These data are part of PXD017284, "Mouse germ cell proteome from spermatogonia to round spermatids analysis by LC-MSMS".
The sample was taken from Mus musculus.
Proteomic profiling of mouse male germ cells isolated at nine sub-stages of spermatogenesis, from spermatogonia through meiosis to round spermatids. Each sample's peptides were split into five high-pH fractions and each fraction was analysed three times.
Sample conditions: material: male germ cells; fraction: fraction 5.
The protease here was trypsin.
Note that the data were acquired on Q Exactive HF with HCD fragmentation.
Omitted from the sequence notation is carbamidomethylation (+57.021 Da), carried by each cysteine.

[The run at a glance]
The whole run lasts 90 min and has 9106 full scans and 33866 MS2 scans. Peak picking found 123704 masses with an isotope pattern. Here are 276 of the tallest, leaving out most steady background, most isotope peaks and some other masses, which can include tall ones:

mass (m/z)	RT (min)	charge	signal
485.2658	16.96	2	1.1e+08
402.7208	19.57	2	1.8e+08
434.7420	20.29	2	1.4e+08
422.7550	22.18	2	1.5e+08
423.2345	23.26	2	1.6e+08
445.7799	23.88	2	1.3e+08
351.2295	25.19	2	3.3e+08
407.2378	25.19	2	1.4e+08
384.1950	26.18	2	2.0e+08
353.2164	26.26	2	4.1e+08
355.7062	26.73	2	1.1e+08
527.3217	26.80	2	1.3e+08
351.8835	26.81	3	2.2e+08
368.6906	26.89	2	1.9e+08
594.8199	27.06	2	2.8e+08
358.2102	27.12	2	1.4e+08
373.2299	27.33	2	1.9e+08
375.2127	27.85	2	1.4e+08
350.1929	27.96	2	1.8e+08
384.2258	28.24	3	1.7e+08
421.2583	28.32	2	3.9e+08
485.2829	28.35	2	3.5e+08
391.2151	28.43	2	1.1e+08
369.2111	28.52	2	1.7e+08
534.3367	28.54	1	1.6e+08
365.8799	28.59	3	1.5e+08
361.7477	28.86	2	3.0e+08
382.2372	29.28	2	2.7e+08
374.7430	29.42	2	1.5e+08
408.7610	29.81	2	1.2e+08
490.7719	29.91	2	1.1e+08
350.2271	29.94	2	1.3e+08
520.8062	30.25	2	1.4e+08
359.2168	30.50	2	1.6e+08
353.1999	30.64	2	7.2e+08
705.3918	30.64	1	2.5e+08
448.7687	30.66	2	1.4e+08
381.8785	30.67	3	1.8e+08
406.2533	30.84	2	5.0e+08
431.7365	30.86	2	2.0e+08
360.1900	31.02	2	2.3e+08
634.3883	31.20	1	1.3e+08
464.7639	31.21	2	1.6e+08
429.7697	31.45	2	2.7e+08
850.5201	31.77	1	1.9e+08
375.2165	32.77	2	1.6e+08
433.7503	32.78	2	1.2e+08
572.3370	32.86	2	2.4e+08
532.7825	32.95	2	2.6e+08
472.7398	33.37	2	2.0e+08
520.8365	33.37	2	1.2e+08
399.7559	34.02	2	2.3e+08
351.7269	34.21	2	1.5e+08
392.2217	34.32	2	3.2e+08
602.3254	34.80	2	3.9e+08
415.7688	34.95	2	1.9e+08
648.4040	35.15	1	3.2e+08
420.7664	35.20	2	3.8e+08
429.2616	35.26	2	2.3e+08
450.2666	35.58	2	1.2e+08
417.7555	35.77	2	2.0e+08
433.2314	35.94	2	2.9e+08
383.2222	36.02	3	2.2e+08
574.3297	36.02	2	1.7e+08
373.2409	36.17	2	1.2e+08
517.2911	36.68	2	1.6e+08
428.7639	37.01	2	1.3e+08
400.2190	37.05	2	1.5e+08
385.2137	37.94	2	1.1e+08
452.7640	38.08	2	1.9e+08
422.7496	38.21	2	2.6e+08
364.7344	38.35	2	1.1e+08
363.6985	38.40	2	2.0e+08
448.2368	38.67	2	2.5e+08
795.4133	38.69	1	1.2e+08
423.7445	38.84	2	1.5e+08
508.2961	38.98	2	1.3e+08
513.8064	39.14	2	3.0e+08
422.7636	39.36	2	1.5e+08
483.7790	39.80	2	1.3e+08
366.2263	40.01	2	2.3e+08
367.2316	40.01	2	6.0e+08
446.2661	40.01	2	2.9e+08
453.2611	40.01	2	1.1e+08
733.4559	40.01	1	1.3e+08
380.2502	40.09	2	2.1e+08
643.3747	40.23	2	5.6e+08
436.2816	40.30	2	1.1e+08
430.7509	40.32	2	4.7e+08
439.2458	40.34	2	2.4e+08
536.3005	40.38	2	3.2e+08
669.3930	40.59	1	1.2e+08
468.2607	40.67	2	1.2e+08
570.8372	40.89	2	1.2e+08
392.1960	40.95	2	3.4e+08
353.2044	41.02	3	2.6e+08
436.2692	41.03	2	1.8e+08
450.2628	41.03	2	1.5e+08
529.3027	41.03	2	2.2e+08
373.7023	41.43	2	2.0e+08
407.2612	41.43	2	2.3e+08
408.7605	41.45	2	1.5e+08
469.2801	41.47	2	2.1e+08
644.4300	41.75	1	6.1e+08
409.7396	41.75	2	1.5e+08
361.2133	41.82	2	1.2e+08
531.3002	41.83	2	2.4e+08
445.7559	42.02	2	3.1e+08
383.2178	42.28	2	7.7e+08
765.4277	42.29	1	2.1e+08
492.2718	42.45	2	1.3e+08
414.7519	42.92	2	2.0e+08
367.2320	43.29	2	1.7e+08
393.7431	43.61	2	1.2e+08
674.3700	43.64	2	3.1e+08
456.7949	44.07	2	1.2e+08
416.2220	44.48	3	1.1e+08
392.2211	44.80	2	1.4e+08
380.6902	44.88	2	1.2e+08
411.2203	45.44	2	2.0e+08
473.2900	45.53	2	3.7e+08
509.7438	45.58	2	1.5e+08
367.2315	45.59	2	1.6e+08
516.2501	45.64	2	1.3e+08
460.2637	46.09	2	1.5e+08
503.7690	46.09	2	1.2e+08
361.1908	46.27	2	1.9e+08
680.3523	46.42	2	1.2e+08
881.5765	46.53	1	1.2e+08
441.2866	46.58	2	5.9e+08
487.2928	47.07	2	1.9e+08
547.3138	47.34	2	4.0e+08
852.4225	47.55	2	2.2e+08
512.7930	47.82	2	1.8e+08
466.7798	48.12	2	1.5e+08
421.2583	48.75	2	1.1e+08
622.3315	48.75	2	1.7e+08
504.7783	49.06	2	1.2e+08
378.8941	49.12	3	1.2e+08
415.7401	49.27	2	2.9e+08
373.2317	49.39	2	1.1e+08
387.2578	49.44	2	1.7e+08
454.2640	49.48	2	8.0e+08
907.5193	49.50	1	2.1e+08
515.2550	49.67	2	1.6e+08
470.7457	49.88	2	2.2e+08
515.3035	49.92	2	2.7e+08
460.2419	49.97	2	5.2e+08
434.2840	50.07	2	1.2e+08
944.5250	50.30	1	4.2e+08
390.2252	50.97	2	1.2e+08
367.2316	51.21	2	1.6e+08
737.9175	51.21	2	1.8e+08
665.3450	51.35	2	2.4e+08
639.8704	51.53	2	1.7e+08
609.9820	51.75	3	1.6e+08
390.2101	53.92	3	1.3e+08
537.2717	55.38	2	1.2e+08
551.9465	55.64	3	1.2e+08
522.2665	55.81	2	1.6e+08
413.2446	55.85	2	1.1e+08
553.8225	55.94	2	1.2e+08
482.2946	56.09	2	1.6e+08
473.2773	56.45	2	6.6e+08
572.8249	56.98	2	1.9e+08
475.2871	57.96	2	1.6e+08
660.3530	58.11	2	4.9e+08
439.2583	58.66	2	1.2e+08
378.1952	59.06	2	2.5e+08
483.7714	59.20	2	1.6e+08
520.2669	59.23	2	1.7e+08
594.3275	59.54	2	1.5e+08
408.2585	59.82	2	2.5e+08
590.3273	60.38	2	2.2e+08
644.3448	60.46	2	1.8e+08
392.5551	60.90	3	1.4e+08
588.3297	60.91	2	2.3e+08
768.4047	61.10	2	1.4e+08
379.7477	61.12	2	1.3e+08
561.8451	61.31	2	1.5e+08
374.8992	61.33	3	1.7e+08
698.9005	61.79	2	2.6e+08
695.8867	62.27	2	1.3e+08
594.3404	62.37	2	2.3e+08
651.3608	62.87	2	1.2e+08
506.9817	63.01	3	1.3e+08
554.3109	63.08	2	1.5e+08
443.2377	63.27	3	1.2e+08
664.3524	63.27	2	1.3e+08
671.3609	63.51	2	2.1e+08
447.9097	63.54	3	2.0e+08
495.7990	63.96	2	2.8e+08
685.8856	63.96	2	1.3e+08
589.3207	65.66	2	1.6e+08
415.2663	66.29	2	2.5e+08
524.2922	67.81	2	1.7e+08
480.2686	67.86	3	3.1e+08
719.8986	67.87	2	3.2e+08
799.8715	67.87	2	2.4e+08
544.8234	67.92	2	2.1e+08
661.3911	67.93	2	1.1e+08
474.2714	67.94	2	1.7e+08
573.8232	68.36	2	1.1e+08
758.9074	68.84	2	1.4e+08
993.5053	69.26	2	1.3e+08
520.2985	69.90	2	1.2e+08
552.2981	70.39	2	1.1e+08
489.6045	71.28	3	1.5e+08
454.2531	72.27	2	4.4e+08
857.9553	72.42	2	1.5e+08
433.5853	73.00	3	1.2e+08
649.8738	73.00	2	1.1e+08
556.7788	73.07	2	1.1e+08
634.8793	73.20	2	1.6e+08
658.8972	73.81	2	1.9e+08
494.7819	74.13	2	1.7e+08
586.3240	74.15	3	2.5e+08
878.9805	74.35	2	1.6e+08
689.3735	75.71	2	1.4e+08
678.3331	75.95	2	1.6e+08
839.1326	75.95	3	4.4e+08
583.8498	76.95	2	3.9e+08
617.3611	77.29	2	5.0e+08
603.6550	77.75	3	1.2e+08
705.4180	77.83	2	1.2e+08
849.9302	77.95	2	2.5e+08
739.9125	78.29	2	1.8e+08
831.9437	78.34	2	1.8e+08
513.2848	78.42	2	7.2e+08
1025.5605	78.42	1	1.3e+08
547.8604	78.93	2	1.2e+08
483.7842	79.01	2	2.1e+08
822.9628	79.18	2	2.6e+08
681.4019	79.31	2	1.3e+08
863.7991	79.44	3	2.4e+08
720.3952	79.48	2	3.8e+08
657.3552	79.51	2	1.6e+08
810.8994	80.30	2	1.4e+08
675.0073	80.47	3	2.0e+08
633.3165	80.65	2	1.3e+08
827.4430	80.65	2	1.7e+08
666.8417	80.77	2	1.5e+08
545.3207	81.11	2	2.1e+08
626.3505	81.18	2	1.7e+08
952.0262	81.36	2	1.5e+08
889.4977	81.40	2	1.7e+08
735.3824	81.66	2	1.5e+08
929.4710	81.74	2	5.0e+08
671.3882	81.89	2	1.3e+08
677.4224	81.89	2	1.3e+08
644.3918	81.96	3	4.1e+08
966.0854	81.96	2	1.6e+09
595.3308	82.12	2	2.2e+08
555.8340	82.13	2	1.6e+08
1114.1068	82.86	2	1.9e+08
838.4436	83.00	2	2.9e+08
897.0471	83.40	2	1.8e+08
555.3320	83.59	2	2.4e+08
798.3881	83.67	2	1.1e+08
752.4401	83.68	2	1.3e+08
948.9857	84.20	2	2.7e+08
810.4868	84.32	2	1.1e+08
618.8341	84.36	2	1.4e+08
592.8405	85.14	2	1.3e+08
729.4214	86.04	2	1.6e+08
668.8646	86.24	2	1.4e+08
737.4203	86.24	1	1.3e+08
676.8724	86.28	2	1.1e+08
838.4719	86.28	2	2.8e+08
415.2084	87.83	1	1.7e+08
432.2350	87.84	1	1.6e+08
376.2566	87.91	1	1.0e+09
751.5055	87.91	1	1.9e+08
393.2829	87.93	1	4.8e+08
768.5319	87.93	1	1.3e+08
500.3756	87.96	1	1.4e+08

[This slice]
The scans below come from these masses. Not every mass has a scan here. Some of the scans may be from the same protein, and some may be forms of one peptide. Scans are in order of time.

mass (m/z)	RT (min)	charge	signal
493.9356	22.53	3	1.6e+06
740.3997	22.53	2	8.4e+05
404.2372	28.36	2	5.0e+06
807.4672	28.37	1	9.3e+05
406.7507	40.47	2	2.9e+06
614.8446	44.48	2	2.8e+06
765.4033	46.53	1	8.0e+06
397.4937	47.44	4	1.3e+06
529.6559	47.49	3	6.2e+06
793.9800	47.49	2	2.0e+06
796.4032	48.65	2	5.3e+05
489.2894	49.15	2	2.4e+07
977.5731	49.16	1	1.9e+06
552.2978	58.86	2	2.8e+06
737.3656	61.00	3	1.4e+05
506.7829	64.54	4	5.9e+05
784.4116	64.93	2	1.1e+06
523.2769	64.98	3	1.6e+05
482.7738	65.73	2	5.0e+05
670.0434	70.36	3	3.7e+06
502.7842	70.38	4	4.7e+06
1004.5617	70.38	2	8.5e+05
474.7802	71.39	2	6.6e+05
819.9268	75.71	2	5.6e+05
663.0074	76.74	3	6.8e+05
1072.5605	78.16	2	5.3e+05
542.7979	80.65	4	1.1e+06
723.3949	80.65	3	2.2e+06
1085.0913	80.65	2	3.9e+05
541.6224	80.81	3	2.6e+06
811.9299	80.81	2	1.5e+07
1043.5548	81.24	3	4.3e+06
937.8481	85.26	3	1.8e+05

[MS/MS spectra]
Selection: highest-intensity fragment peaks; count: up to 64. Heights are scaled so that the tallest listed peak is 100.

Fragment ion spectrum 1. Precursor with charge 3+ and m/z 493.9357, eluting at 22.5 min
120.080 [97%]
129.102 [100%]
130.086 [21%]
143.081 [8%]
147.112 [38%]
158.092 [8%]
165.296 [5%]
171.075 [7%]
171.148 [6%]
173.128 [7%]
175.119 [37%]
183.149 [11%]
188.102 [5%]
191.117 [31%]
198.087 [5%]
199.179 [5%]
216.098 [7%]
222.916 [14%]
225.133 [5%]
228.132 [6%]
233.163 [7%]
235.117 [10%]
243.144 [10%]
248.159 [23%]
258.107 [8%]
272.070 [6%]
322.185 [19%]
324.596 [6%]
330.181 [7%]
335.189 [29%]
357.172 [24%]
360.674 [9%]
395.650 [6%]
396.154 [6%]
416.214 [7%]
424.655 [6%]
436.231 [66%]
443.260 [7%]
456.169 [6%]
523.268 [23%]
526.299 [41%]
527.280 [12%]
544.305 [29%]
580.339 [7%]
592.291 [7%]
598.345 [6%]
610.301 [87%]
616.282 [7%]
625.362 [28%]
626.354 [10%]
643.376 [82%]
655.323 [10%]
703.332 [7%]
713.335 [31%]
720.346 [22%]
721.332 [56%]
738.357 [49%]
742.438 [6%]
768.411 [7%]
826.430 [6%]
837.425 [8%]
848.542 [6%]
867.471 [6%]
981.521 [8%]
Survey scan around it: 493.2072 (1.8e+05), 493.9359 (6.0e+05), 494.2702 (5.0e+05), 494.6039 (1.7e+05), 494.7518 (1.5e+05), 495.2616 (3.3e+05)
Proposed sequence: KNSLTVVQSSTSTK - 99%
Protein: MKIAA0044 protein (Ppp2r5c, Q6ZQK4)
Peak labels:
129.102 y1-H2O
130.086 y1-NH3
147.112 y1
188.102 internal QS-CO
198.087 internal QS-H2O
216.098 internal QS
225.133 b2-H2O
228.132 internal VQ
243.144 b2
248.159 y2
335.189 y3
360.674 y7-H2O^2+
416.214 internal NSLT
443.260 b4
523.268 y5
526.299 b5-H2O
527.280 b5-NH3
544.305 b5
592.291 y6-H2O
610.301 y6
625.362 b6-H2O
643.376 b6
720.346 y7-H2O
721.332 y7-NH3
738.357 y7
742.438 b7
837.425 y8

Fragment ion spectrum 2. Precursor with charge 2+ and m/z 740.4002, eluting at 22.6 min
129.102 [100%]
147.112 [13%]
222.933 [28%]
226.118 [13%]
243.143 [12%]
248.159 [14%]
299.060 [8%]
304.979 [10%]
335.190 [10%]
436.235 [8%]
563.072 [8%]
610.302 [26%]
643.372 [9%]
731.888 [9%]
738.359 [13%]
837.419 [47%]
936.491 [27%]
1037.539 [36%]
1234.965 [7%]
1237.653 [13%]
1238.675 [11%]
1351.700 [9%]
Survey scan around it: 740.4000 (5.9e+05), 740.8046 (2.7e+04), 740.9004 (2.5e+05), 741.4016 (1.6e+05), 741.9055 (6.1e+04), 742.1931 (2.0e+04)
Same neutral mass as scan 1, in a different charge state and at about the same time. The peaks in common include that scan's b2, b6, y1, y2, y3, y6, y7 and y8.
Proposed sequence: KNSLTVVQSSTSTK - 99%
Protein: MKIAA0044 protein (Ppp2r5c, Q6ZQK4)
Peak labels:
129.102 y1-H2O
147.112 y1
226.118 b2-NH3
243.143 b2
248.159 y2
335.190 y3
436.235 y4
610.302 y6
643.372 b6
731.888 parent-NH3^2+
738.359 y7
837.419 y8
936.491 y9
1037.539 y10
1237.653 y12
1351.700 y13

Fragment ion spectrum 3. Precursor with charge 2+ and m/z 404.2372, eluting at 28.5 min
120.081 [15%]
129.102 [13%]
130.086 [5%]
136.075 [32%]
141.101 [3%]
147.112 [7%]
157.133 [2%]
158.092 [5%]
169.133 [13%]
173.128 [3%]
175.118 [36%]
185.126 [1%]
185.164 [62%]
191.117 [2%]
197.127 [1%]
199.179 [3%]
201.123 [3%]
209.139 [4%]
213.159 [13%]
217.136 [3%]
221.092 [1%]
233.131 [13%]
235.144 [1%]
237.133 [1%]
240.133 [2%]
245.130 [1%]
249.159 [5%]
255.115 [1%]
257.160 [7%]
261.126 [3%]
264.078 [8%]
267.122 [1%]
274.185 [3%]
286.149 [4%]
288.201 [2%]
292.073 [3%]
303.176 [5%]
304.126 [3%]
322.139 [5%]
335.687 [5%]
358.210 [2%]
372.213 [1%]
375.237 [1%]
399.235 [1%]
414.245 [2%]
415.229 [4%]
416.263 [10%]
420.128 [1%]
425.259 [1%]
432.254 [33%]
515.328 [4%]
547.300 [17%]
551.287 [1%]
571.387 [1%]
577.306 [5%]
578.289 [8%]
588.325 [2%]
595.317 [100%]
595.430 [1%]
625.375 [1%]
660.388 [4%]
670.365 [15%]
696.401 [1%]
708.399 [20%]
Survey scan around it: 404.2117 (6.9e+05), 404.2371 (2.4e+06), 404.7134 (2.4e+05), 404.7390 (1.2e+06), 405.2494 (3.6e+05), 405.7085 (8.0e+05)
Proposed sequence: VLYGTVR - 99%
Protein: 2-aminoethanethiol dioxygenase (Ado, Q6PDY2)
Peak labels:
136.075 Imm-Y
158.092 y1-NH3
173.128 internal TV-CO
175.118 y1
185.164 a2
201.123 internal TV
213.159 b2
221.092 internal YG
257.160 y2-NH3
274.185 y2
304.126 internal YGT-H2O
322.139 internal YGT
358.210 b3-H2O
375.237 y3
414.245 y4-H2O
415.229 b4-H2O
432.254 y4
577.306 y5-H2O
578.289 y5-NH3
595.317 y5
708.399 y6

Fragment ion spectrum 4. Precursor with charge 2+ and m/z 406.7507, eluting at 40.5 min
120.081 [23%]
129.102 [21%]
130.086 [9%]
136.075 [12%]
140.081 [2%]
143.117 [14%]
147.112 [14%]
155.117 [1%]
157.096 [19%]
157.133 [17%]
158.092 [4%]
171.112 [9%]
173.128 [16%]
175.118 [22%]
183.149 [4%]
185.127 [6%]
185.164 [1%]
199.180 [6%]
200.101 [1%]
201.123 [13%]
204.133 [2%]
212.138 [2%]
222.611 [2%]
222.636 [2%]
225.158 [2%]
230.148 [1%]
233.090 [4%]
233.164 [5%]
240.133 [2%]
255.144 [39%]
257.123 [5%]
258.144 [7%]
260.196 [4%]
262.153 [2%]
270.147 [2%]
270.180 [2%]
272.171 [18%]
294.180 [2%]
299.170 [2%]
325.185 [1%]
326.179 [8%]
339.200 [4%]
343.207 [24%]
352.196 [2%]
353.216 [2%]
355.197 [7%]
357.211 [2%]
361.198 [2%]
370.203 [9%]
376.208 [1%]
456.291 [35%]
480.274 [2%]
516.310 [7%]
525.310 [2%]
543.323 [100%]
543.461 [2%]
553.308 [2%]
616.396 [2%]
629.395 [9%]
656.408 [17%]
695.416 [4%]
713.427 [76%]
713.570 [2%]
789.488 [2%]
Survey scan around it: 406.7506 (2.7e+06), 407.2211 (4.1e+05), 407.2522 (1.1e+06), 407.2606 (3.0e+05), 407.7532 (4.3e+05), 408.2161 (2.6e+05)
Proposed sequence: VGLSLAPR - 99%
Protein: F-box only protein 42 (Fbxo42, Q6PDJ6)
Peak labels:
129.102 a2
143.117 internal GL-CO
157.096 b2
157.133 internal LA-CO
158.092 y1-NH3
171.112 internal GL
173.128 internal LS-CO
175.118 y1
185.127 internal LA
201.123 internal LS
240.133 internal GLS-H2O
255.144 y2-NH3
258.144 internal GLS
270.180 b3
272.171 y2
326.179 y3-NH3
339.200 b4-H2O
343.207 y3
357.211 b4
456.291 y4
525.310 y5-H2O
543.323 y5
656.408 y6
695.416 y7-H2O
713.427 y7

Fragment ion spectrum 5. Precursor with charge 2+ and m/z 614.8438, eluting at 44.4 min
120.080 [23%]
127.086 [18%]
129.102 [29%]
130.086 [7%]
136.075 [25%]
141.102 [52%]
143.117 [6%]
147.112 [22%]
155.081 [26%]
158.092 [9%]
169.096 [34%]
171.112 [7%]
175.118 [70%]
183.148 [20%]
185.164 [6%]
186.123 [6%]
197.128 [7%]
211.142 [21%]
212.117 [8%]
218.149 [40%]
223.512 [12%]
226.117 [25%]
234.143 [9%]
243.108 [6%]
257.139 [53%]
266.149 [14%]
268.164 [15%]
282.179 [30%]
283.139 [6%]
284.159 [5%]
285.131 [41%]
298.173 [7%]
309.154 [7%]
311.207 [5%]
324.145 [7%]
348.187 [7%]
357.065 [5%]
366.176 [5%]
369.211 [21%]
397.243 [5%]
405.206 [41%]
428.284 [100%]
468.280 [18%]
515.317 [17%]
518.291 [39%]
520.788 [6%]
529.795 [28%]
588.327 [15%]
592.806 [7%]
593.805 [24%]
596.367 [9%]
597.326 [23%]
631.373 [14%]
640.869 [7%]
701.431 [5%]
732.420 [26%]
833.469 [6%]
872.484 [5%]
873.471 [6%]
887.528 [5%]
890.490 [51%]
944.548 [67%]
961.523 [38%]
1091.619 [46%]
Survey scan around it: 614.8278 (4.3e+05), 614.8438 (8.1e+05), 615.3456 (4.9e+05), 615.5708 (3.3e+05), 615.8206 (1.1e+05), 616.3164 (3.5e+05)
Proposed sequence: LGPAGTTILGNSK - 99%
Protein: Erythroid differentiation-related factor 1 (Edrf1, Q6GQV7)
Peak labels:
129.102 y1-H2O
130.086 y1-NH3
143.117 a2
147.112 y1
171.112 b2
226.117 internal GPA
234.143 y2
268.164 b3
283.139 internal GPAG
348.187 y3
405.206 y4
518.291 y5
520.788 y11-H2O^2+
529.795 y11^2+
631.373 y6
732.420 y7
833.469 y8
872.484 y9-H2O
873.471 y9-NH3
890.490 y9
961.523 y10

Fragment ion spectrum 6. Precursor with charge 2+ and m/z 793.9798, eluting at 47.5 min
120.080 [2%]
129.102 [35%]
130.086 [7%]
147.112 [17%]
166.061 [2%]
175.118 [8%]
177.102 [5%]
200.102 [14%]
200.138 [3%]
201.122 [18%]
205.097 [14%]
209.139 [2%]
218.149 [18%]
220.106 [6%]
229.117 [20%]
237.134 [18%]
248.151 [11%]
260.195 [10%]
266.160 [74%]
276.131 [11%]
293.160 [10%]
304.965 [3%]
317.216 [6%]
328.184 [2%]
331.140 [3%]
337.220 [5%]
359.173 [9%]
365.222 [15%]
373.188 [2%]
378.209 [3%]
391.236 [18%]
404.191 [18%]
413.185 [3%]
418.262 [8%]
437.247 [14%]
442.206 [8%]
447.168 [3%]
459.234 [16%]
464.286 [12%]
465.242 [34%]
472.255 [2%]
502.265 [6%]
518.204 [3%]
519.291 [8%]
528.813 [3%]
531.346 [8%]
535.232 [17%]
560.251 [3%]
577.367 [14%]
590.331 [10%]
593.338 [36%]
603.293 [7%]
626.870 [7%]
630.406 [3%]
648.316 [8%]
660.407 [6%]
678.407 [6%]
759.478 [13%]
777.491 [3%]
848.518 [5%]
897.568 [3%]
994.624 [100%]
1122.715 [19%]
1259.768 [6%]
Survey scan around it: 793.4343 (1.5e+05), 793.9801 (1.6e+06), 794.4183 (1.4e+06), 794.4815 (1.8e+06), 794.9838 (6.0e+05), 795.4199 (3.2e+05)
Proposed sequence: DIVHKPGPIVLTVAK - 99%
Protein: Segment polarity protein dishevelled homolog DVL-2 (Dvl2, Q60838)
Peak labels:
129.102 y1-H2O
130.086 y1-NH3
147.112 y1
200.138 y2-H2O
201.122 a2
209.139 internal VH-CO
218.149 y2
229.117 b2
237.134 internal VH
266.160 internal HK
317.216 y3
328.184 b3
418.262 y4
437.247 a4
464.286 internal PGPIV
465.242 b4
528.813 b10^2+
531.346 y5
577.367 internal PGPIVL
593.338 b5
626.870 b12-H2O^2+
630.406 y6
897.568 y9
994.624 y10
1122.715 y11
1259.768 y12

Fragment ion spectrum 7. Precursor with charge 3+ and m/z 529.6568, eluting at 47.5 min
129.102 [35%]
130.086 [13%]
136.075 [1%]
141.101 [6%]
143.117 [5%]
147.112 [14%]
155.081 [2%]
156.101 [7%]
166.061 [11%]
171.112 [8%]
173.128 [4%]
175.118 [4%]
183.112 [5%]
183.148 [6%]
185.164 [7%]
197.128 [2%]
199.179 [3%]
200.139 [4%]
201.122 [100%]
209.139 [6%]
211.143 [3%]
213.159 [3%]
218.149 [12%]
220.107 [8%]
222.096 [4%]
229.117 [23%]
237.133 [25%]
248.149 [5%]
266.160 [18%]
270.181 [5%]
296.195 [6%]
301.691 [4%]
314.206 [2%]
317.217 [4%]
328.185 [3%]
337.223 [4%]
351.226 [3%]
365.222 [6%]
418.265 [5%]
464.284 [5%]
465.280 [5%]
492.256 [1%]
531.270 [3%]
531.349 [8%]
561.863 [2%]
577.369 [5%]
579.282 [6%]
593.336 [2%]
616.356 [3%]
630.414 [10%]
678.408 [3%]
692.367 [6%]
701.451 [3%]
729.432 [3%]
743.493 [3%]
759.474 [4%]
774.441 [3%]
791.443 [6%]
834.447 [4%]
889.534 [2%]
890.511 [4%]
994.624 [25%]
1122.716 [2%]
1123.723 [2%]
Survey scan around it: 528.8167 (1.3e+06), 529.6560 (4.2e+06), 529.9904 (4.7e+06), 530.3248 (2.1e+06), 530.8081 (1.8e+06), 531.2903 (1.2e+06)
Same neutral mass as scan 6, in a different charge state and at about the same time. Shared peaks include scan 6's y1, y2, y3, y4, y5, y6, y10 and y11.
Proposed sequence: DIVHKPGPIVLTVAK - 99%
Protein: Segment polarity protein dishevelled homolog DVL-2 (Dvl2, Q60838)
Peak labels:
129.102 y1-H2O
130.086 y1-NH3
143.117 internal VA-CO
147.112 y1
155.081 internal PG
171.112 internal VA
183.148 internal PI-CO
185.164 internal IV-CO
200.139 y2-H2O
201.122 a2
209.139 internal VH-CO
211.143 internal PI
213.159 internal IV
218.149 y2
229.117 b2
237.133 internal VH
266.160 internal HK
296.195 internal VLT-H2O
314.206 internal VLT
317.217 y3
328.185 b3
418.265 y4
464.284 internal PGPIV
531.349 y5
561.863 y11^2+
577.369 internal PGPIVL
593.336 b5
630.414 y6
743.493 y7
994.624 y10
1122.716 y11
1123.723 y11 isotope

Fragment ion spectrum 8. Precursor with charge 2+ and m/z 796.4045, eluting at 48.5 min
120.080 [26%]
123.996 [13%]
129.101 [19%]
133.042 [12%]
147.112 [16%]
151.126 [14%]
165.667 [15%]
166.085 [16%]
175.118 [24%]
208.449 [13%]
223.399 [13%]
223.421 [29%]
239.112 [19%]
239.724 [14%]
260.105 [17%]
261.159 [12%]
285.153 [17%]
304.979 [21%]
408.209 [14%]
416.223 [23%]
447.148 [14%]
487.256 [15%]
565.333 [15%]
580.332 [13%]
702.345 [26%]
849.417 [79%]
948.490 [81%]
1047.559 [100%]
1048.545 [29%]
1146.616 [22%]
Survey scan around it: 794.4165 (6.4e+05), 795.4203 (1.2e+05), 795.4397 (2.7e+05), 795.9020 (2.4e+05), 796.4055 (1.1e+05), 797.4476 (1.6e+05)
Proposed sequence: VGQCVVVFSQAPSGR selected as M+1 - 99%
Protein: F-box only protein 42 (Fbxo42, Q6PDJ6)
Peak labels:
120.080 Imm-F
129.101 a2
133.042 Imm-C(cam)
175.118 y1
260.105 internal CV
285.153 b3
416.223 y4
487.256 y5
702.345 y7
849.417 y8
948.490 y9
1047.559 y10
1146.616 y11

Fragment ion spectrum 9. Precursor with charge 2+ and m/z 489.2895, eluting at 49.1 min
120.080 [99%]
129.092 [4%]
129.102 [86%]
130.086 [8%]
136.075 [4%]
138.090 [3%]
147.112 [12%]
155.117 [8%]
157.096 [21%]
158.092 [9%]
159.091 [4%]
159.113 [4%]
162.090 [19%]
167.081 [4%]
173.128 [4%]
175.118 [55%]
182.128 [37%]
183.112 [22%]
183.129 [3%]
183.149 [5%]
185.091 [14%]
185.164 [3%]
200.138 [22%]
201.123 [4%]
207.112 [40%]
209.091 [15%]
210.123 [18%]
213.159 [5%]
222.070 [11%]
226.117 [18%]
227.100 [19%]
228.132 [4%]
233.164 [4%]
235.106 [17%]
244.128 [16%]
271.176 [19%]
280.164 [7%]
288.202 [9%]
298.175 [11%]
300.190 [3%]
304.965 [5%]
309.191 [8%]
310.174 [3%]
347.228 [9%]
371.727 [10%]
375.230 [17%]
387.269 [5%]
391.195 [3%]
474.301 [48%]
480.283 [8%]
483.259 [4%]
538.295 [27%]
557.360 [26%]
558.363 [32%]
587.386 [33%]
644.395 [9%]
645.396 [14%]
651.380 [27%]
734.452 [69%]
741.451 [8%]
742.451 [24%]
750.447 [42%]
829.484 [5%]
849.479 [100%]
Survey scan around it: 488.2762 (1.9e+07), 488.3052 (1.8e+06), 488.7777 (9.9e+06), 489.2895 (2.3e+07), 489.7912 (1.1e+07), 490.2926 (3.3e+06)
Proposed sequence: KDFISVLR - 99%
Protein: RRP15-like protein (Rrp15, Q9CYX7)
Peak labels:
120.080 Imm-F
158.092 y1-NH3
173.128 internal IS-CO
175.118 y1
183.112 internal IS-H2O
185.164 internal VL-CO
201.123 internal IS
213.159 internal VL
226.117 b2-H2O
227.100 b2-NH3
244.128 b2
271.176 y2-NH3
288.202 y2
300.190 internal ISV
387.269 y3
391.195 b3
474.301 y4
480.283 parent-H2O^2+
587.386 y5
734.452 y6
849.479 y7

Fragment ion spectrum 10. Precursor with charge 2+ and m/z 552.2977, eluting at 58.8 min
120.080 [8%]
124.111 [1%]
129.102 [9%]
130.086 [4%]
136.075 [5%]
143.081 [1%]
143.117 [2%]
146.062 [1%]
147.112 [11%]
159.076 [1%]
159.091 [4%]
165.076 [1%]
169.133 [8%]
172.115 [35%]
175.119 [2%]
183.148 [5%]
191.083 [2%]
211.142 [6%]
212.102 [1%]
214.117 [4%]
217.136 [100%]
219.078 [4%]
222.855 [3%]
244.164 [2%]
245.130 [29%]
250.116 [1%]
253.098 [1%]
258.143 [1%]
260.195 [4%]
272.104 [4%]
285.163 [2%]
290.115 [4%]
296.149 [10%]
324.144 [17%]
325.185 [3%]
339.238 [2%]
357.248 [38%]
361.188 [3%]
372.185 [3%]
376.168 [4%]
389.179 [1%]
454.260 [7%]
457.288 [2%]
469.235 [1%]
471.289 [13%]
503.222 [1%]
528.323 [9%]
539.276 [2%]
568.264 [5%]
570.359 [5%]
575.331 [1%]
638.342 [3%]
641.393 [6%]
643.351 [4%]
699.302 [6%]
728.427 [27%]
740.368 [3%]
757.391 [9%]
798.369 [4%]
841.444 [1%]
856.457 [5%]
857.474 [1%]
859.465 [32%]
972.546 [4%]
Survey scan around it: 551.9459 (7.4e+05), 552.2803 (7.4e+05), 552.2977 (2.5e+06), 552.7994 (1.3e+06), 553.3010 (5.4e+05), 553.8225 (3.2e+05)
Proposed sequence: MLMSAVNPLK - 99%
Protein: WASH complex subunit 5 (Washc5, Q8C2E7)
Peak labels:
129.102 y1-H2O
130.086 y1-NH3
147.112 y1
159.076 internal SA
183.148 internal PL-CO
191.083 internal MS-CO
211.142 internal PL
212.102 internal NP
214.117 internal VN
217.136 a2
219.078 internal MS
245.130 b2
258.143 internal SAV
260.195 y2
272.104 internal MSA-H2O
290.115 internal MSA
325.185 internal NPL
339.238 y3-H2O
357.248 y3
372.185 internal SAVN
376.168 b3
389.179 internal MSAV
454.260 y4-NH3
471.289 y4
570.359 y5
641.393 y6
728.427 y7
859.465 y8
972.546 y9
Looks chimeric with: HWPFMVVNDAGRPK/3 at m/z 551.94, with y2 244.164, b2 324.144, y4 457.288, y5 528.323, b4 568.264, y6 643.351, b5 699.302, y7 757.391, b6 798.369, y8 856.457

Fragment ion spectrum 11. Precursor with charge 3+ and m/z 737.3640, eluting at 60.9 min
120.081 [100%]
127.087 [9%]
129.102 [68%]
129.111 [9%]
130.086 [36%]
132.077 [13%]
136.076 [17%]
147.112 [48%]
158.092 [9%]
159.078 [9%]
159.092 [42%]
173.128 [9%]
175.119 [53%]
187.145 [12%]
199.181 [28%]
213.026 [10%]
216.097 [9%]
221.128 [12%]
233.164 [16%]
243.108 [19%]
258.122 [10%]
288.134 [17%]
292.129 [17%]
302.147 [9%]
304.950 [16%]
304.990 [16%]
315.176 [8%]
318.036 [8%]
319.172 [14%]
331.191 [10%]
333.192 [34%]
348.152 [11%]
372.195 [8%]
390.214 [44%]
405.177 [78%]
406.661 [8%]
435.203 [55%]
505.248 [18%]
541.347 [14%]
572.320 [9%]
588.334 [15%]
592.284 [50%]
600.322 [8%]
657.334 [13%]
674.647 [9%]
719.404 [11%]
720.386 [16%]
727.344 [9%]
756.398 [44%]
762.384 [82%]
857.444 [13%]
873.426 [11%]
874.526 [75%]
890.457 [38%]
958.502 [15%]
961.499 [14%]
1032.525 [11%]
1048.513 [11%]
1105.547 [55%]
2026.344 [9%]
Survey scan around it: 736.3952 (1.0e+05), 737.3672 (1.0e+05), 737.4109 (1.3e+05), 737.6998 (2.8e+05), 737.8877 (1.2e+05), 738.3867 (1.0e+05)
Proposed sequence: TNRGEVVTTFGSAQGLSWSGR - 99%
Protein: DNA polymerase alpha subunit B (Pola2, P33611)
Peak labels:
120.081 Imm-F
158.092 y1-NH3
159.078 internal SA
159.092 Imm-W
175.119 y1
216.097 b2
288.134 y5-NH3^2+
292.129 internal FGS
302.147 y3-NH3
319.172 y3
372.195 b3
505.248 y4
592.284 y5
657.334 b6
756.398 b7
762.384 y7
857.444 b8
873.426 y8-NH3
890.457 y8
958.502 b9
961.499 y9
1048.513 y10
1105.547 b10

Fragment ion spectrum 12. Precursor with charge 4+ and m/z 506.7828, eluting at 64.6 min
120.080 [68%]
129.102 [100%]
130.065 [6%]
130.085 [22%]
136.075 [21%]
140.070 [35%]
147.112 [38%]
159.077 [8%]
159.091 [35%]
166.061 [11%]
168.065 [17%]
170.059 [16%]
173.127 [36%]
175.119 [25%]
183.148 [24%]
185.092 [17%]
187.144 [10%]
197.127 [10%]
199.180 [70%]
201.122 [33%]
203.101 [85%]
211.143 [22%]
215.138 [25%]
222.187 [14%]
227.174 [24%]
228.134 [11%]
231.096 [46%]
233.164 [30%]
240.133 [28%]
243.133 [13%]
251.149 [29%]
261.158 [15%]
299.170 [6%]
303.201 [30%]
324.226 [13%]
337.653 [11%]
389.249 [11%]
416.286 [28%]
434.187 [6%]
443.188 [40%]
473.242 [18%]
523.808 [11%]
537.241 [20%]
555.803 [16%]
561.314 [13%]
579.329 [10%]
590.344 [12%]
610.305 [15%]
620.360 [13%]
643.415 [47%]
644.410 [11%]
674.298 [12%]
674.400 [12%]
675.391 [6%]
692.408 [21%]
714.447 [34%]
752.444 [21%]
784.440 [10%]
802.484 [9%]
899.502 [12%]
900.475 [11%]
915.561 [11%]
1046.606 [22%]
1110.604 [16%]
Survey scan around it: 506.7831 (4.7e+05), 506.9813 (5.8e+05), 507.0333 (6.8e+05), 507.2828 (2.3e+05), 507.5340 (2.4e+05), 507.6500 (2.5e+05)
Proposed sequence: TEILSLEKPLLLHTGM[Oxidation]GR - 90%
Protein: NIF3-like protein 1 (Nif3l1, Q9EQ80)
Peak labels:
175.119 y1
203.101 a2
231.096 b2
337.653 y6^2+
473.242 y5-CH4SO
523.808 y10-CH4SO^2+
537.241 y5
555.803 y10^2+
610.305 y6-CH4SO
674.298 y6
784.440 y14^2+
900.475 y8
1046.606 y10-CH4SO
1110.604 y10

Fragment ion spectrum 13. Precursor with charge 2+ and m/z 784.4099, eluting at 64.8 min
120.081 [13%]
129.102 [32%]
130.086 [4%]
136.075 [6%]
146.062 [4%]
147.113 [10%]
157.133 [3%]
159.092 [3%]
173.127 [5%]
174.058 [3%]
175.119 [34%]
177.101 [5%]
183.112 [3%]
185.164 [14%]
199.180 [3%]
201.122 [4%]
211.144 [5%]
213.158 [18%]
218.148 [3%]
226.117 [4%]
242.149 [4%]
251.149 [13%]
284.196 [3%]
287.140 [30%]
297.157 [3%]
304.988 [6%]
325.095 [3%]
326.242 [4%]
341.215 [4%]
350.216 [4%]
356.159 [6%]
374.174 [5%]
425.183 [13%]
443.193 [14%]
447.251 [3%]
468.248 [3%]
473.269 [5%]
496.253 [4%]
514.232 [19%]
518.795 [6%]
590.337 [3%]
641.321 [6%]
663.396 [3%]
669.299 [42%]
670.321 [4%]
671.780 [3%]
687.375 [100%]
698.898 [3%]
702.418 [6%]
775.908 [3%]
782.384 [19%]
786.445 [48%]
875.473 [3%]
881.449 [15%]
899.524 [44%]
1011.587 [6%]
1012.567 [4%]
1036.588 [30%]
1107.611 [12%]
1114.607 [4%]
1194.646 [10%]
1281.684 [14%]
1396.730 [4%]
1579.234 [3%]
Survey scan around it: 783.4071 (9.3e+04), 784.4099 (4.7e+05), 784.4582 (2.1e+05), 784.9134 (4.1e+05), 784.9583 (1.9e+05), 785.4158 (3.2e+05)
Proposed sequence: [Acetyl]-MLSSAHLVPTSVQR - 99%
Protein: NIF3-like protein 1 (Nif3l1, Q9EQ80)
Peak labels:
146.062 a1
173.127 internal LS-CO
174.058 b1
175.119 y1
183.112 internal LS-H2O
185.164 internal LV-CO
201.122 internal LS
213.158 internal LV
251.149 internal HL
287.140 b2
350.216 internal HLV
356.159 b3-H2O
374.174 b3
443.193 b4-H2O
514.232 b5-H2O
518.795 y9^2+
669.299 b6
687.375 y6
775.908 parent-NH3^2+
782.384 b7
786.445 y7
881.449 b8
899.524 y8
1036.588 y9
1107.611 y10
1194.646 y11
1281.684 y12

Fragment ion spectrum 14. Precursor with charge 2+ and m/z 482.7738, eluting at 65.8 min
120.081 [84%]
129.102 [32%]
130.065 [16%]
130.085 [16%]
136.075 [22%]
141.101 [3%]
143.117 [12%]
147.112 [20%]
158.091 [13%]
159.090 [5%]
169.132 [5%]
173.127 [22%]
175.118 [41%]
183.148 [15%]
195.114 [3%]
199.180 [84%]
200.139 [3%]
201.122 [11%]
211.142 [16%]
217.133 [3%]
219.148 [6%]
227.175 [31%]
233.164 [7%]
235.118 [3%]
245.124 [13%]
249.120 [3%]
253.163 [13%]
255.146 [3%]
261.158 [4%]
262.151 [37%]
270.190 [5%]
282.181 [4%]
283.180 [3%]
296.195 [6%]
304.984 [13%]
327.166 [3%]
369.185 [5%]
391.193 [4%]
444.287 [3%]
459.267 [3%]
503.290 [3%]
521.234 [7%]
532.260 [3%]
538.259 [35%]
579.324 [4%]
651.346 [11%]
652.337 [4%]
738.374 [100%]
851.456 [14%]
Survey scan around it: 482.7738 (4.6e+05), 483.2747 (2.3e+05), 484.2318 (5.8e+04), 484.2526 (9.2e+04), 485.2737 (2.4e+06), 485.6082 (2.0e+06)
Proposed sequence: LLSIFESR - 99%
Protein: Erythroid differentiation-related factor 1 (Edrf1, Q6GQV7)
Peak labels:
120.081 Imm-F
158.091 y1-NH3
173.127 internal LS-CO
175.118 y1
199.180 a2
201.122 internal LS
227.175 b2
233.164 internal IF-CO
245.124 y2-NH3
261.158 internal IF
262.151 y2
296.195 b3-H2O
391.193 y3
521.234 y4-NH3
538.259 y4
651.346 y5
738.374 y6
851.456 y7

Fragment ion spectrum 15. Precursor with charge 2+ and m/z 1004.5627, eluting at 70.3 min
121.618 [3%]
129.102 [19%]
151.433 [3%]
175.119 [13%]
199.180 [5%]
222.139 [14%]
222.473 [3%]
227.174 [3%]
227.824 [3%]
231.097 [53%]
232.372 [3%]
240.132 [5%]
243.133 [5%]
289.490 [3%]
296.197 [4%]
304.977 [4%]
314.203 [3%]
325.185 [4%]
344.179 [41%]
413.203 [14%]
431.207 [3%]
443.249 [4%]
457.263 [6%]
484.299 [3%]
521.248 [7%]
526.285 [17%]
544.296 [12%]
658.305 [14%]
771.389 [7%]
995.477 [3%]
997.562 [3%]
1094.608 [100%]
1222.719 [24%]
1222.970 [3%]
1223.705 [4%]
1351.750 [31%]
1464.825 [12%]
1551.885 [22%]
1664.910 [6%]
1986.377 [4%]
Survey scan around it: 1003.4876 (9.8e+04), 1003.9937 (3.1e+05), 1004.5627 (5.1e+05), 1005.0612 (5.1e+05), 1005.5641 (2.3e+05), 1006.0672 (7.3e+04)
Compared with scan 12, the neutral mass is about 15.99 Da lighter. Shared peaks include scan 12's b2 and y1. Shifted by that mass: that scan's y5 to 521.248, y6 to 658.305, y10 to 1094.608.
Proposed sequence: TEILSLEKPLLLHTGMGR - 99%
Protein: NIF3-like protein 1 (Nif3l1, Q9EQ80)
Peak labels:
175.119 y1
199.180 internal IL-CO
227.174 internal IL
231.097 b2
243.133 internal EI
344.179 b3
443.249 internal EILS
457.263 b4
521.248 y5
526.285 b5-H2O
544.296 b5
658.305 y6
771.389 y7
997.562 y9
1094.608 y10
1222.719 y11
1351.750 y12
1464.825 y13

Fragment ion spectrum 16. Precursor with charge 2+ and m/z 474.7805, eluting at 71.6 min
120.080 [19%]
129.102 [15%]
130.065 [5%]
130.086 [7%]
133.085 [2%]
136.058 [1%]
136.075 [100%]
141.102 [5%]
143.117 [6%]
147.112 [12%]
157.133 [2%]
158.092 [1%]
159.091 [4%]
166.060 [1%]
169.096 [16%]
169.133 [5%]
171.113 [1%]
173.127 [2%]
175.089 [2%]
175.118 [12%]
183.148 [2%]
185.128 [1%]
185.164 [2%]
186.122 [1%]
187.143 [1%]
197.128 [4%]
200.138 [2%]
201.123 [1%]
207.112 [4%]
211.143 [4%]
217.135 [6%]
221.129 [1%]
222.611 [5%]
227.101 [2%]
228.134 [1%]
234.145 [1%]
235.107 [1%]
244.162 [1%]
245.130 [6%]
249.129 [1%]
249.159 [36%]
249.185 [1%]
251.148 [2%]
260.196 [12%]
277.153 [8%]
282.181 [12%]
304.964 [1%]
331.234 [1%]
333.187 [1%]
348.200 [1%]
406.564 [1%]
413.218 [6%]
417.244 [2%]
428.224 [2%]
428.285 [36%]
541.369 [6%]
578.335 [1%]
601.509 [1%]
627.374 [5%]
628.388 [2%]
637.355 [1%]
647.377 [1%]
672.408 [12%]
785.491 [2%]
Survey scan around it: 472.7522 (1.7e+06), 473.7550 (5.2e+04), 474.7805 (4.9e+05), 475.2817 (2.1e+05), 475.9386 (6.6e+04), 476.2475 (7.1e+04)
Proposed sequence: YLMLPALK - 99%
Protein: Immunoglobulin-binding protein 1b (Igbp1b, Q9QZ29)
Peak labels:
129.102 y1-H2O
130.086 y1-NH3
136.075 Imm-Y
141.102 internal PA-CO
147.112 y1
157.133 internal AL-CO
169.096 internal PA
183.148 internal LP-CO
185.128 internal AL
211.143 internal LP
217.135 internal LM-CO
245.130 internal LM
249.159 a2
260.196 y2
277.153 b2
282.181 internal LPA
331.234 y3
413.218 internal MLPA
428.285 y4
541.369 y5
672.408 y6
785.491 y7

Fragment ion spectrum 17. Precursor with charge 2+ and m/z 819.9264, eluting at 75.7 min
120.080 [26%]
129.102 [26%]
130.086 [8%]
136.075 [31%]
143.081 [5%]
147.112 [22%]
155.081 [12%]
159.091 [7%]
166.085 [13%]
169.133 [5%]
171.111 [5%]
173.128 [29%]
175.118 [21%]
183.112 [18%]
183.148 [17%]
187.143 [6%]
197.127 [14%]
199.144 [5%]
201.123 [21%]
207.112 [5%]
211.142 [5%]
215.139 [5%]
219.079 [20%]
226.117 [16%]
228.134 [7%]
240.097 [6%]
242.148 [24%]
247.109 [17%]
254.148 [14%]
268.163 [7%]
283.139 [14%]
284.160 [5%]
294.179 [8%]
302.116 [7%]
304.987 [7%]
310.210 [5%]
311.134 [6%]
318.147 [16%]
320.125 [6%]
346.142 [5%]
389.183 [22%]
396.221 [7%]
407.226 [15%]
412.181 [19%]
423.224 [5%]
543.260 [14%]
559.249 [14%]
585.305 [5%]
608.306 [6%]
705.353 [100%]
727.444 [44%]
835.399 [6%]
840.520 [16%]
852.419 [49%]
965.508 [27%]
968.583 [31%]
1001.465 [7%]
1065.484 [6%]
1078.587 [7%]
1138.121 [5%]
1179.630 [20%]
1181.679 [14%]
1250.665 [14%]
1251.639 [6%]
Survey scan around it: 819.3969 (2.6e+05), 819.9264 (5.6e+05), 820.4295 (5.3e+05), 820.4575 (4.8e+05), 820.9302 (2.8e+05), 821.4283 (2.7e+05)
Proposed sequence: AAVM[Oxidation]ATLLFPGQEFK - 99%
Protein: Methylthioribulose-1-phosphate dehydratase (Apip, Q9WVQ5)
Peak labels:
120.080 Imm-F
129.102 y1-H2O
130.086 y1-NH3
143.081 b2
147.112 y1
242.148 b3
283.139 internal PGQ
294.179 y2
302.116 internal M[Oxidation]AT-H2O
318.147 internal AVM[Oxidation]
320.125 internal M[Oxidation]AT
389.183 b4
396.221 b5-CH4SO
412.181 internal PGQE
423.224 y3
543.260 b6-H2O
559.249 internal PGQEF
608.306 y5
705.353 y6
835.399 y7-NH3
852.419 y7
965.508 y8
1078.587 y9
1179.630 y10
1250.665 y11

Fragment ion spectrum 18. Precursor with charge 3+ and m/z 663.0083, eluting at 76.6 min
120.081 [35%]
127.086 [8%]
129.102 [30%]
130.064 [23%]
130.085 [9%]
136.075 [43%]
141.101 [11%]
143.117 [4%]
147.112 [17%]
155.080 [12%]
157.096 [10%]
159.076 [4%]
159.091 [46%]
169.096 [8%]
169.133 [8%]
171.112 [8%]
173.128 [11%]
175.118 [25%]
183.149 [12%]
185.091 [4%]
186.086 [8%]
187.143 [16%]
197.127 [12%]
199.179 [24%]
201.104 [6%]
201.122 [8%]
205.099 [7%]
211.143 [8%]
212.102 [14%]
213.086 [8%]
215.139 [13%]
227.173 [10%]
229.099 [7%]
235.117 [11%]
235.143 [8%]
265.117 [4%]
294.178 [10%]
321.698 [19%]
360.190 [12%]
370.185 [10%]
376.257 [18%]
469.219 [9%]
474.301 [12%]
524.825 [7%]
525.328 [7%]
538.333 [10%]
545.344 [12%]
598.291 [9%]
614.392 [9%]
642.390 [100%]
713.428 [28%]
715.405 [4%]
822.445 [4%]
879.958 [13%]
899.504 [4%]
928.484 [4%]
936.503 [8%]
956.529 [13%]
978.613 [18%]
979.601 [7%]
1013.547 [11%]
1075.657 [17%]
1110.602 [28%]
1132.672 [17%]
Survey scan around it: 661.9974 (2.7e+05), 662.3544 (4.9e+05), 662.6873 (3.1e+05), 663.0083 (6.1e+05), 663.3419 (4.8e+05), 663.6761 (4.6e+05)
Proposed sequence: MPDGGYPHGPPGPLGLLGVR - 90%
Protein: Zinc finger RNA-binding protein (Zfr, O88532)
Peak labels:
136.075 Imm-Y
175.118 y1
201.104 a2
229.099 b2
538.333 y11^2+
614.392 y6
822.445 y17^2+
879.958 y18^2+
928.484 y19^2+
978.613 y10
1075.657 y11
1132.672 y12

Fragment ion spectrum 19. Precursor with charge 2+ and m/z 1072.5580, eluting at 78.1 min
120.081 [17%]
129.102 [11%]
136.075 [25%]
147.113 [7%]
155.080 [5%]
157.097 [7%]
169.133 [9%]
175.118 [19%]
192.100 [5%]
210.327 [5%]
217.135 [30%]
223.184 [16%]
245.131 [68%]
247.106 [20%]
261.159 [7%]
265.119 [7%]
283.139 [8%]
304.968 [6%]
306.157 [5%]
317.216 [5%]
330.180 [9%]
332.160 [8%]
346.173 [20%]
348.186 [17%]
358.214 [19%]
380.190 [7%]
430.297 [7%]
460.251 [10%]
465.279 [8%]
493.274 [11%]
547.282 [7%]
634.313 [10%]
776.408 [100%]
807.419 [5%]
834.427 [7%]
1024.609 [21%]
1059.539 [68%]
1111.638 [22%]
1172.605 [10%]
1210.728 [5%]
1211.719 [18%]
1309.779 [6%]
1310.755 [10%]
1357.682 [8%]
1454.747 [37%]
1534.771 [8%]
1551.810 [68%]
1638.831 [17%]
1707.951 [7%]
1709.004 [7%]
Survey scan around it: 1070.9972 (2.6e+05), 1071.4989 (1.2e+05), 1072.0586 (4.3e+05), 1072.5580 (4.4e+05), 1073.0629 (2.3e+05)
Proposed sequence: LMLFSPPGQLPQSLSSPSTR selected as M+1 - 99%
Protein: Hamartin (Tsc1, Q9EP53)
Peak labels:
120.081 Imm-F
155.080 internal PG
175.118 y1
217.135 a2
245.131 b2
261.159 internal LF
283.139 internal PGQ
332.160 internal FSP
346.173 y3-NH3
358.214 b3
380.190 internal PPGQ
460.251 y4
493.274 internal PPGQL
547.282 y5
634.313 y6
776.408 y15^2+
834.427 y8
1059.539 y10
1454.747 y14
1534.771 y15-NH3
1551.810 y15
1638.831 y16

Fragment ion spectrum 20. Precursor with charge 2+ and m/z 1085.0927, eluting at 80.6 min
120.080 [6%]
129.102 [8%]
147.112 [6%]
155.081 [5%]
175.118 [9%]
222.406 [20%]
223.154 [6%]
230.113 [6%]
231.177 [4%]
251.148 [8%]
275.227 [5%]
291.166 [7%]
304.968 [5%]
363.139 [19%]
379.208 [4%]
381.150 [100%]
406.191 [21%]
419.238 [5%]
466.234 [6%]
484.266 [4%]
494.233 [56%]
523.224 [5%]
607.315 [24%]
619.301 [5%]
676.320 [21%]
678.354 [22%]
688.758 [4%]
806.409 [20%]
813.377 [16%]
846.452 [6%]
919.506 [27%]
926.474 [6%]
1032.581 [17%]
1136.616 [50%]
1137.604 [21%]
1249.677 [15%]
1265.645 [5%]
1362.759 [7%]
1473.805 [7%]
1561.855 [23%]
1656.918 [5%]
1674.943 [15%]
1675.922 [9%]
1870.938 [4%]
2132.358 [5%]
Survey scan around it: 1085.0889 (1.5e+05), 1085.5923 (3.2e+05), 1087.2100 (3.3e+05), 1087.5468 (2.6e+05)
Proposed sequence: DQHILAQLLPLLHGNVN[Deamidated]GSK selected as M+1 - 90%
Protein: Chromatin assembly factor 1 subunit A (Chaf1a, Q9QWF0)
Peak labels:
129.102 y1-H2O
147.112 y1
223.154 internal HI-CO
251.148 internal HI
291.166 y3
363.139 b3-H2O
379.208 internal QHI
381.150 b3
406.191 y4
494.233 b4
607.315 b5
619.301 y6
676.320 y7
678.354 b6
806.409 b7
813.377 y8
919.506 b8
926.474 y9
1032.581 b9
1136.616 y11
1249.677 y12
1362.759 y13
1473.805 y14-NH3
1561.855 y15
1656.918 y16-H2O
1674.943 y16

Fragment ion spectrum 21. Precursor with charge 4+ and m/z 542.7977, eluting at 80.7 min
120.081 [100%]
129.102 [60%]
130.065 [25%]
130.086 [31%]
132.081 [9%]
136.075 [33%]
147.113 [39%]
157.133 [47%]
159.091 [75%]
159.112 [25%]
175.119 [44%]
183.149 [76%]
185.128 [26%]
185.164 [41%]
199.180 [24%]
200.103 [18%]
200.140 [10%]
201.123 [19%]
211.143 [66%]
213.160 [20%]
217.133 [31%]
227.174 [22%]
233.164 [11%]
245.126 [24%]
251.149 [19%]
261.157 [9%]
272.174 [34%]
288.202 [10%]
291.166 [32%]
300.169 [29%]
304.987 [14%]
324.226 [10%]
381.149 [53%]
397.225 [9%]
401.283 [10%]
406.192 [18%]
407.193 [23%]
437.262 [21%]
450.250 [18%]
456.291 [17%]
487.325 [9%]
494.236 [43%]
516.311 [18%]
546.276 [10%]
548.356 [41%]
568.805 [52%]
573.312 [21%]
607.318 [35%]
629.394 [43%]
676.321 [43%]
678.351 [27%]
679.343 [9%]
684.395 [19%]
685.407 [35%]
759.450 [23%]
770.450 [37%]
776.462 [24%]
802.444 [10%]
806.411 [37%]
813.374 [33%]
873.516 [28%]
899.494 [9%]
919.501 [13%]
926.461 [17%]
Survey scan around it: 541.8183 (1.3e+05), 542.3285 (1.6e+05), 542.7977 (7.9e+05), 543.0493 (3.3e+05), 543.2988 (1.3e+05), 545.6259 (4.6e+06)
Proposed sequence: DQHILAQLLPLLHGNVN[Deamidated]GSK - 98%
Protein: Chromatin assembly factor 1 subunit A (Chaf1a, Q9QWF0)
Peak labels:
129.102 y1-H2O
130.086 y1-NH3
147.113 y1
291.166 y3
324.226 internal LLP
381.149 b3
406.192 y4
407.193 y8^2+
494.236 b4
568.805 y11^2+
607.318 b5
676.321 y7
678.351 b6
806.411 b7
813.374 y8
919.501 b8
926.461 y9

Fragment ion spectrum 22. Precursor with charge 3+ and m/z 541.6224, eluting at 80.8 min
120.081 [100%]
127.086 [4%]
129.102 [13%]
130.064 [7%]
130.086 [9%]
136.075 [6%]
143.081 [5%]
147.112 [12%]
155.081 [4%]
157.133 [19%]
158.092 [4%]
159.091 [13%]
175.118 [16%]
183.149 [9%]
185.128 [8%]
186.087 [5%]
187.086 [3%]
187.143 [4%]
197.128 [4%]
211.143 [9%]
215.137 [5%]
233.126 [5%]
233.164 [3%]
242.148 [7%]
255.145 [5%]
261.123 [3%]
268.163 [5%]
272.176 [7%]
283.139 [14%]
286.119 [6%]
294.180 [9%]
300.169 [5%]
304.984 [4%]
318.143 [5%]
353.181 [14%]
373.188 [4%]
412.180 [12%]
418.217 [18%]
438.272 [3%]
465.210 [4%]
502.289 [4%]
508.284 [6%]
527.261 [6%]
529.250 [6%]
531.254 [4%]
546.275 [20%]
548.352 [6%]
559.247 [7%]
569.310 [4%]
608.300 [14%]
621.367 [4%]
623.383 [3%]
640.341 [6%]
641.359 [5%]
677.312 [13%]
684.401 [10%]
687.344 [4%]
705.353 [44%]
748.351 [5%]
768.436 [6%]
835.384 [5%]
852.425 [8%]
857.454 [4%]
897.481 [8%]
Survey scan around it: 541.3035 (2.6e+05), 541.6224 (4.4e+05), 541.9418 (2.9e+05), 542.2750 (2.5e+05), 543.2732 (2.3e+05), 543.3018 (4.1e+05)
Relative to scan 17, this peptide measures about 15.99 Da lighter. The peaks in common include that scan's b2, b3, y1, y2, y5, y6 and y7. Shifted by that mass: that scan's b4 to 373.188.
Proposed sequence: AAVMATLLFPGQEFK - 99%
Protein: Methylthioribulose-1-phosphate dehydratase (Apip, Q9WVQ5)
Peak labels:
120.081 Imm-F
127.086 internal PG-CO
129.102 y1-H2O
130.086 y1-NH3
143.081 b2
147.112 y1
155.081 internal PG
158.092 internal GQ-CO
186.087 internal GQ
187.143 internal TL-CO
197.128 internal TL-H2O
215.137 internal TL
242.148 b3
283.139 internal PGQ
294.180 y2
353.181 y6^2+
373.188 b4
412.180 internal PGQE
527.261 b6-H2O
559.247 internal PGQEF
608.300 y5
640.341 b7-H2O
687.344 y6-H2O
705.353 y6
852.425 y7
Looks chimeric with: AIEFLSVFR/2 at m/z 541.30, with y1 175.118, b2 185.128, y4 508.284, y5 621.367, y6 768.436, y7 897.481

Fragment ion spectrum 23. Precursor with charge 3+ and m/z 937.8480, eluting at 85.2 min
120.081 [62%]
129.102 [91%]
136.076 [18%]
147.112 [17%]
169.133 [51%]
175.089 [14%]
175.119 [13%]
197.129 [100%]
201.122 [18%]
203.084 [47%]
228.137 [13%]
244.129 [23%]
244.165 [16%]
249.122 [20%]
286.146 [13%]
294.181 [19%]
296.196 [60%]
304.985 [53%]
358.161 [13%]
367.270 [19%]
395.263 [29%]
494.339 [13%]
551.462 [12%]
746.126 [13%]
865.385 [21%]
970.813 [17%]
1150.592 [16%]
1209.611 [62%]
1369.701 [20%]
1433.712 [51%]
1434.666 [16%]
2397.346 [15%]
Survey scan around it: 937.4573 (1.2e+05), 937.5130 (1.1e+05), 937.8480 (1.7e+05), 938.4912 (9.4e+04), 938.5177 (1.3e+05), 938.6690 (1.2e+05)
Proposed sequence: VPVVVLEDILATKPSIASLPMM[Oxidation]SLDR selected as M+1 - 45%; alternatively VPVVVLEDILATKPSIASLPM[Oxidation]MSLDR selected as M+1 - 40%
Protein: Chromatin assembly factor 1 subunit A (Chaf1a, Q9QWF0)
Peak labels for the first candidate:
169.133 a2
175.119 y1
197.129 b2
296.196 b3
358.161 internal LED
367.270 a4
395.263 b4
494.339 b5
865.385 y7
1150.592 y21-NH3^2+
1433.712 y13

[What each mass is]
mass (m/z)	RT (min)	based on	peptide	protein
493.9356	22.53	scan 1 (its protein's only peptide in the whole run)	KNSLTVVQSSTSTK	Ppp2r5c (rests on one peptide)
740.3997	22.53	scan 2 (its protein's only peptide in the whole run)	KNSLTVVQSSTSTK	Ppp2r5c (rests on one peptide)
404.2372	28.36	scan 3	VLYGTVR	Ado
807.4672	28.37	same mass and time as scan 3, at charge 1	VLYGTVR	Ado
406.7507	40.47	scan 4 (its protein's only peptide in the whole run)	VGLSLAPR	Fbxo42 (rests on one peptide)
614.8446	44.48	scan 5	LGPAGTTILGNSK	Edrf1
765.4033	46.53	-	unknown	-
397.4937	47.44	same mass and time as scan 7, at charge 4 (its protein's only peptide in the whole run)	DIVHKPGPIVLTVAK	Dvl2 (rests on one peptide)
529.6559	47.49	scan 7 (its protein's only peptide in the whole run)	DIVHKPGPIVLTVAK	Dvl2 (rests on one peptide)
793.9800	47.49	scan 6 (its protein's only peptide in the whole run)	DIVHKPGPIVLTVAK	Dvl2 (rests on one peptide)
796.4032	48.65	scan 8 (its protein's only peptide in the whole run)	VGQCVVVFSQAPSGR selected as M+1	Fbxo42 (rests on one peptide)
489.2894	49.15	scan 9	KDFISVLR	Rrp15
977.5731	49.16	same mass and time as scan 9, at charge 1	KDFISVLR	Rrp15
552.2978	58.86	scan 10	MLMSAVNPLK	Washc5
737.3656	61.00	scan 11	TNRGEVVTTFGSAQGLSWSGR	Pola2
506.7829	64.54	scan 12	TEILSLEKPLLLHTGM[Oxidation]GR	Nif3l1
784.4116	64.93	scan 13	[Acetyl]-MLSSAHLVPTSVQR	Nif3l1
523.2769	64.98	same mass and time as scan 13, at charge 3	[Acetyl]-MLSSAHLVPTSVQR	Nif3l1
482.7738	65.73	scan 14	LLSIFESR	Edrf1
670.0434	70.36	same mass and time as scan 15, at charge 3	TEILSLEKPLLLHTGMGR	Nif3l1
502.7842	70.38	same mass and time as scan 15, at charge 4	TEILSLEKPLLLHTGMGR	Nif3l1
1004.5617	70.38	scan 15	TEILSLEKPLLLHTGMGR	Nif3l1
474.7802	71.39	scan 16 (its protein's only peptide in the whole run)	YLMLPALK	Igbp1b (rests on one peptide)
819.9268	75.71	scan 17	AAVM[Oxidation]ATLLFPGQEFK	Apip
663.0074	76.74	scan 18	MPDGGYPHGPPGPLGLLGVR	Zfr
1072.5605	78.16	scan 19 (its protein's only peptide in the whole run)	LMLFSPPGQLPQSLSSPSTR selected as M+1	Tsc1 (rests on one peptide)
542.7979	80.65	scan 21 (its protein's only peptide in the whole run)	DQHILAQLLPLLHGNVN[Deamidated]GSK	Chaf1a (rests on one peptide)
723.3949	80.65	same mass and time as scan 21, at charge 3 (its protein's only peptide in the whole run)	DQHILAQLLPLLHGNVN[Deamidated]GSK	Chaf1a (rests on one peptide)
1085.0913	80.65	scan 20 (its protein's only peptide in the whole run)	DQHILAQLLPLLHGNVN[Deamidated]GSK selected as M+1	Chaf1a (rests on one peptide)
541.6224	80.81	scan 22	AAVMATLLFPGQEFK	Apip
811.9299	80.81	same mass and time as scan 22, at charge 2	AAVMATLLFPGQEFK	Apip
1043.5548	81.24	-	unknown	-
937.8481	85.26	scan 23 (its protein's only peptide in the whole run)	VPVVVLEDILATKPSIASLPMM[Oxidation]SLDR selected as M+1 (site uncertain)	Chaf1a (rests on one peptide)

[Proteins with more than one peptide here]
- Scans 4 and 8: 2 peptides of F-box only protein 42 (Fbxo42, Q6PDJ6). These scans cover residues 347-361 and 478-485 of its 717 residues.
- Scans 5 and 14: 2 peptides of Erythroid differentiation-related factor 1 (Edrf1, Q6GQV7). These scans cover residues 87-99 and 1155-1162 of its 1239 residues.
- Scans 12, 13 and 15: 2 peptides of NIF3-like protein 1 (Nif3l1, Q9EQ80). These scans cover residues 1-14 and 234-251 of its 376 residues.
- Scans 20, 21 and 23: 2 peptides of Chromatin assembly factor 1 subunit A (Chaf1a, Q9QWF0). These scans cover residues 221-246 and 711-730 of its 911 residues.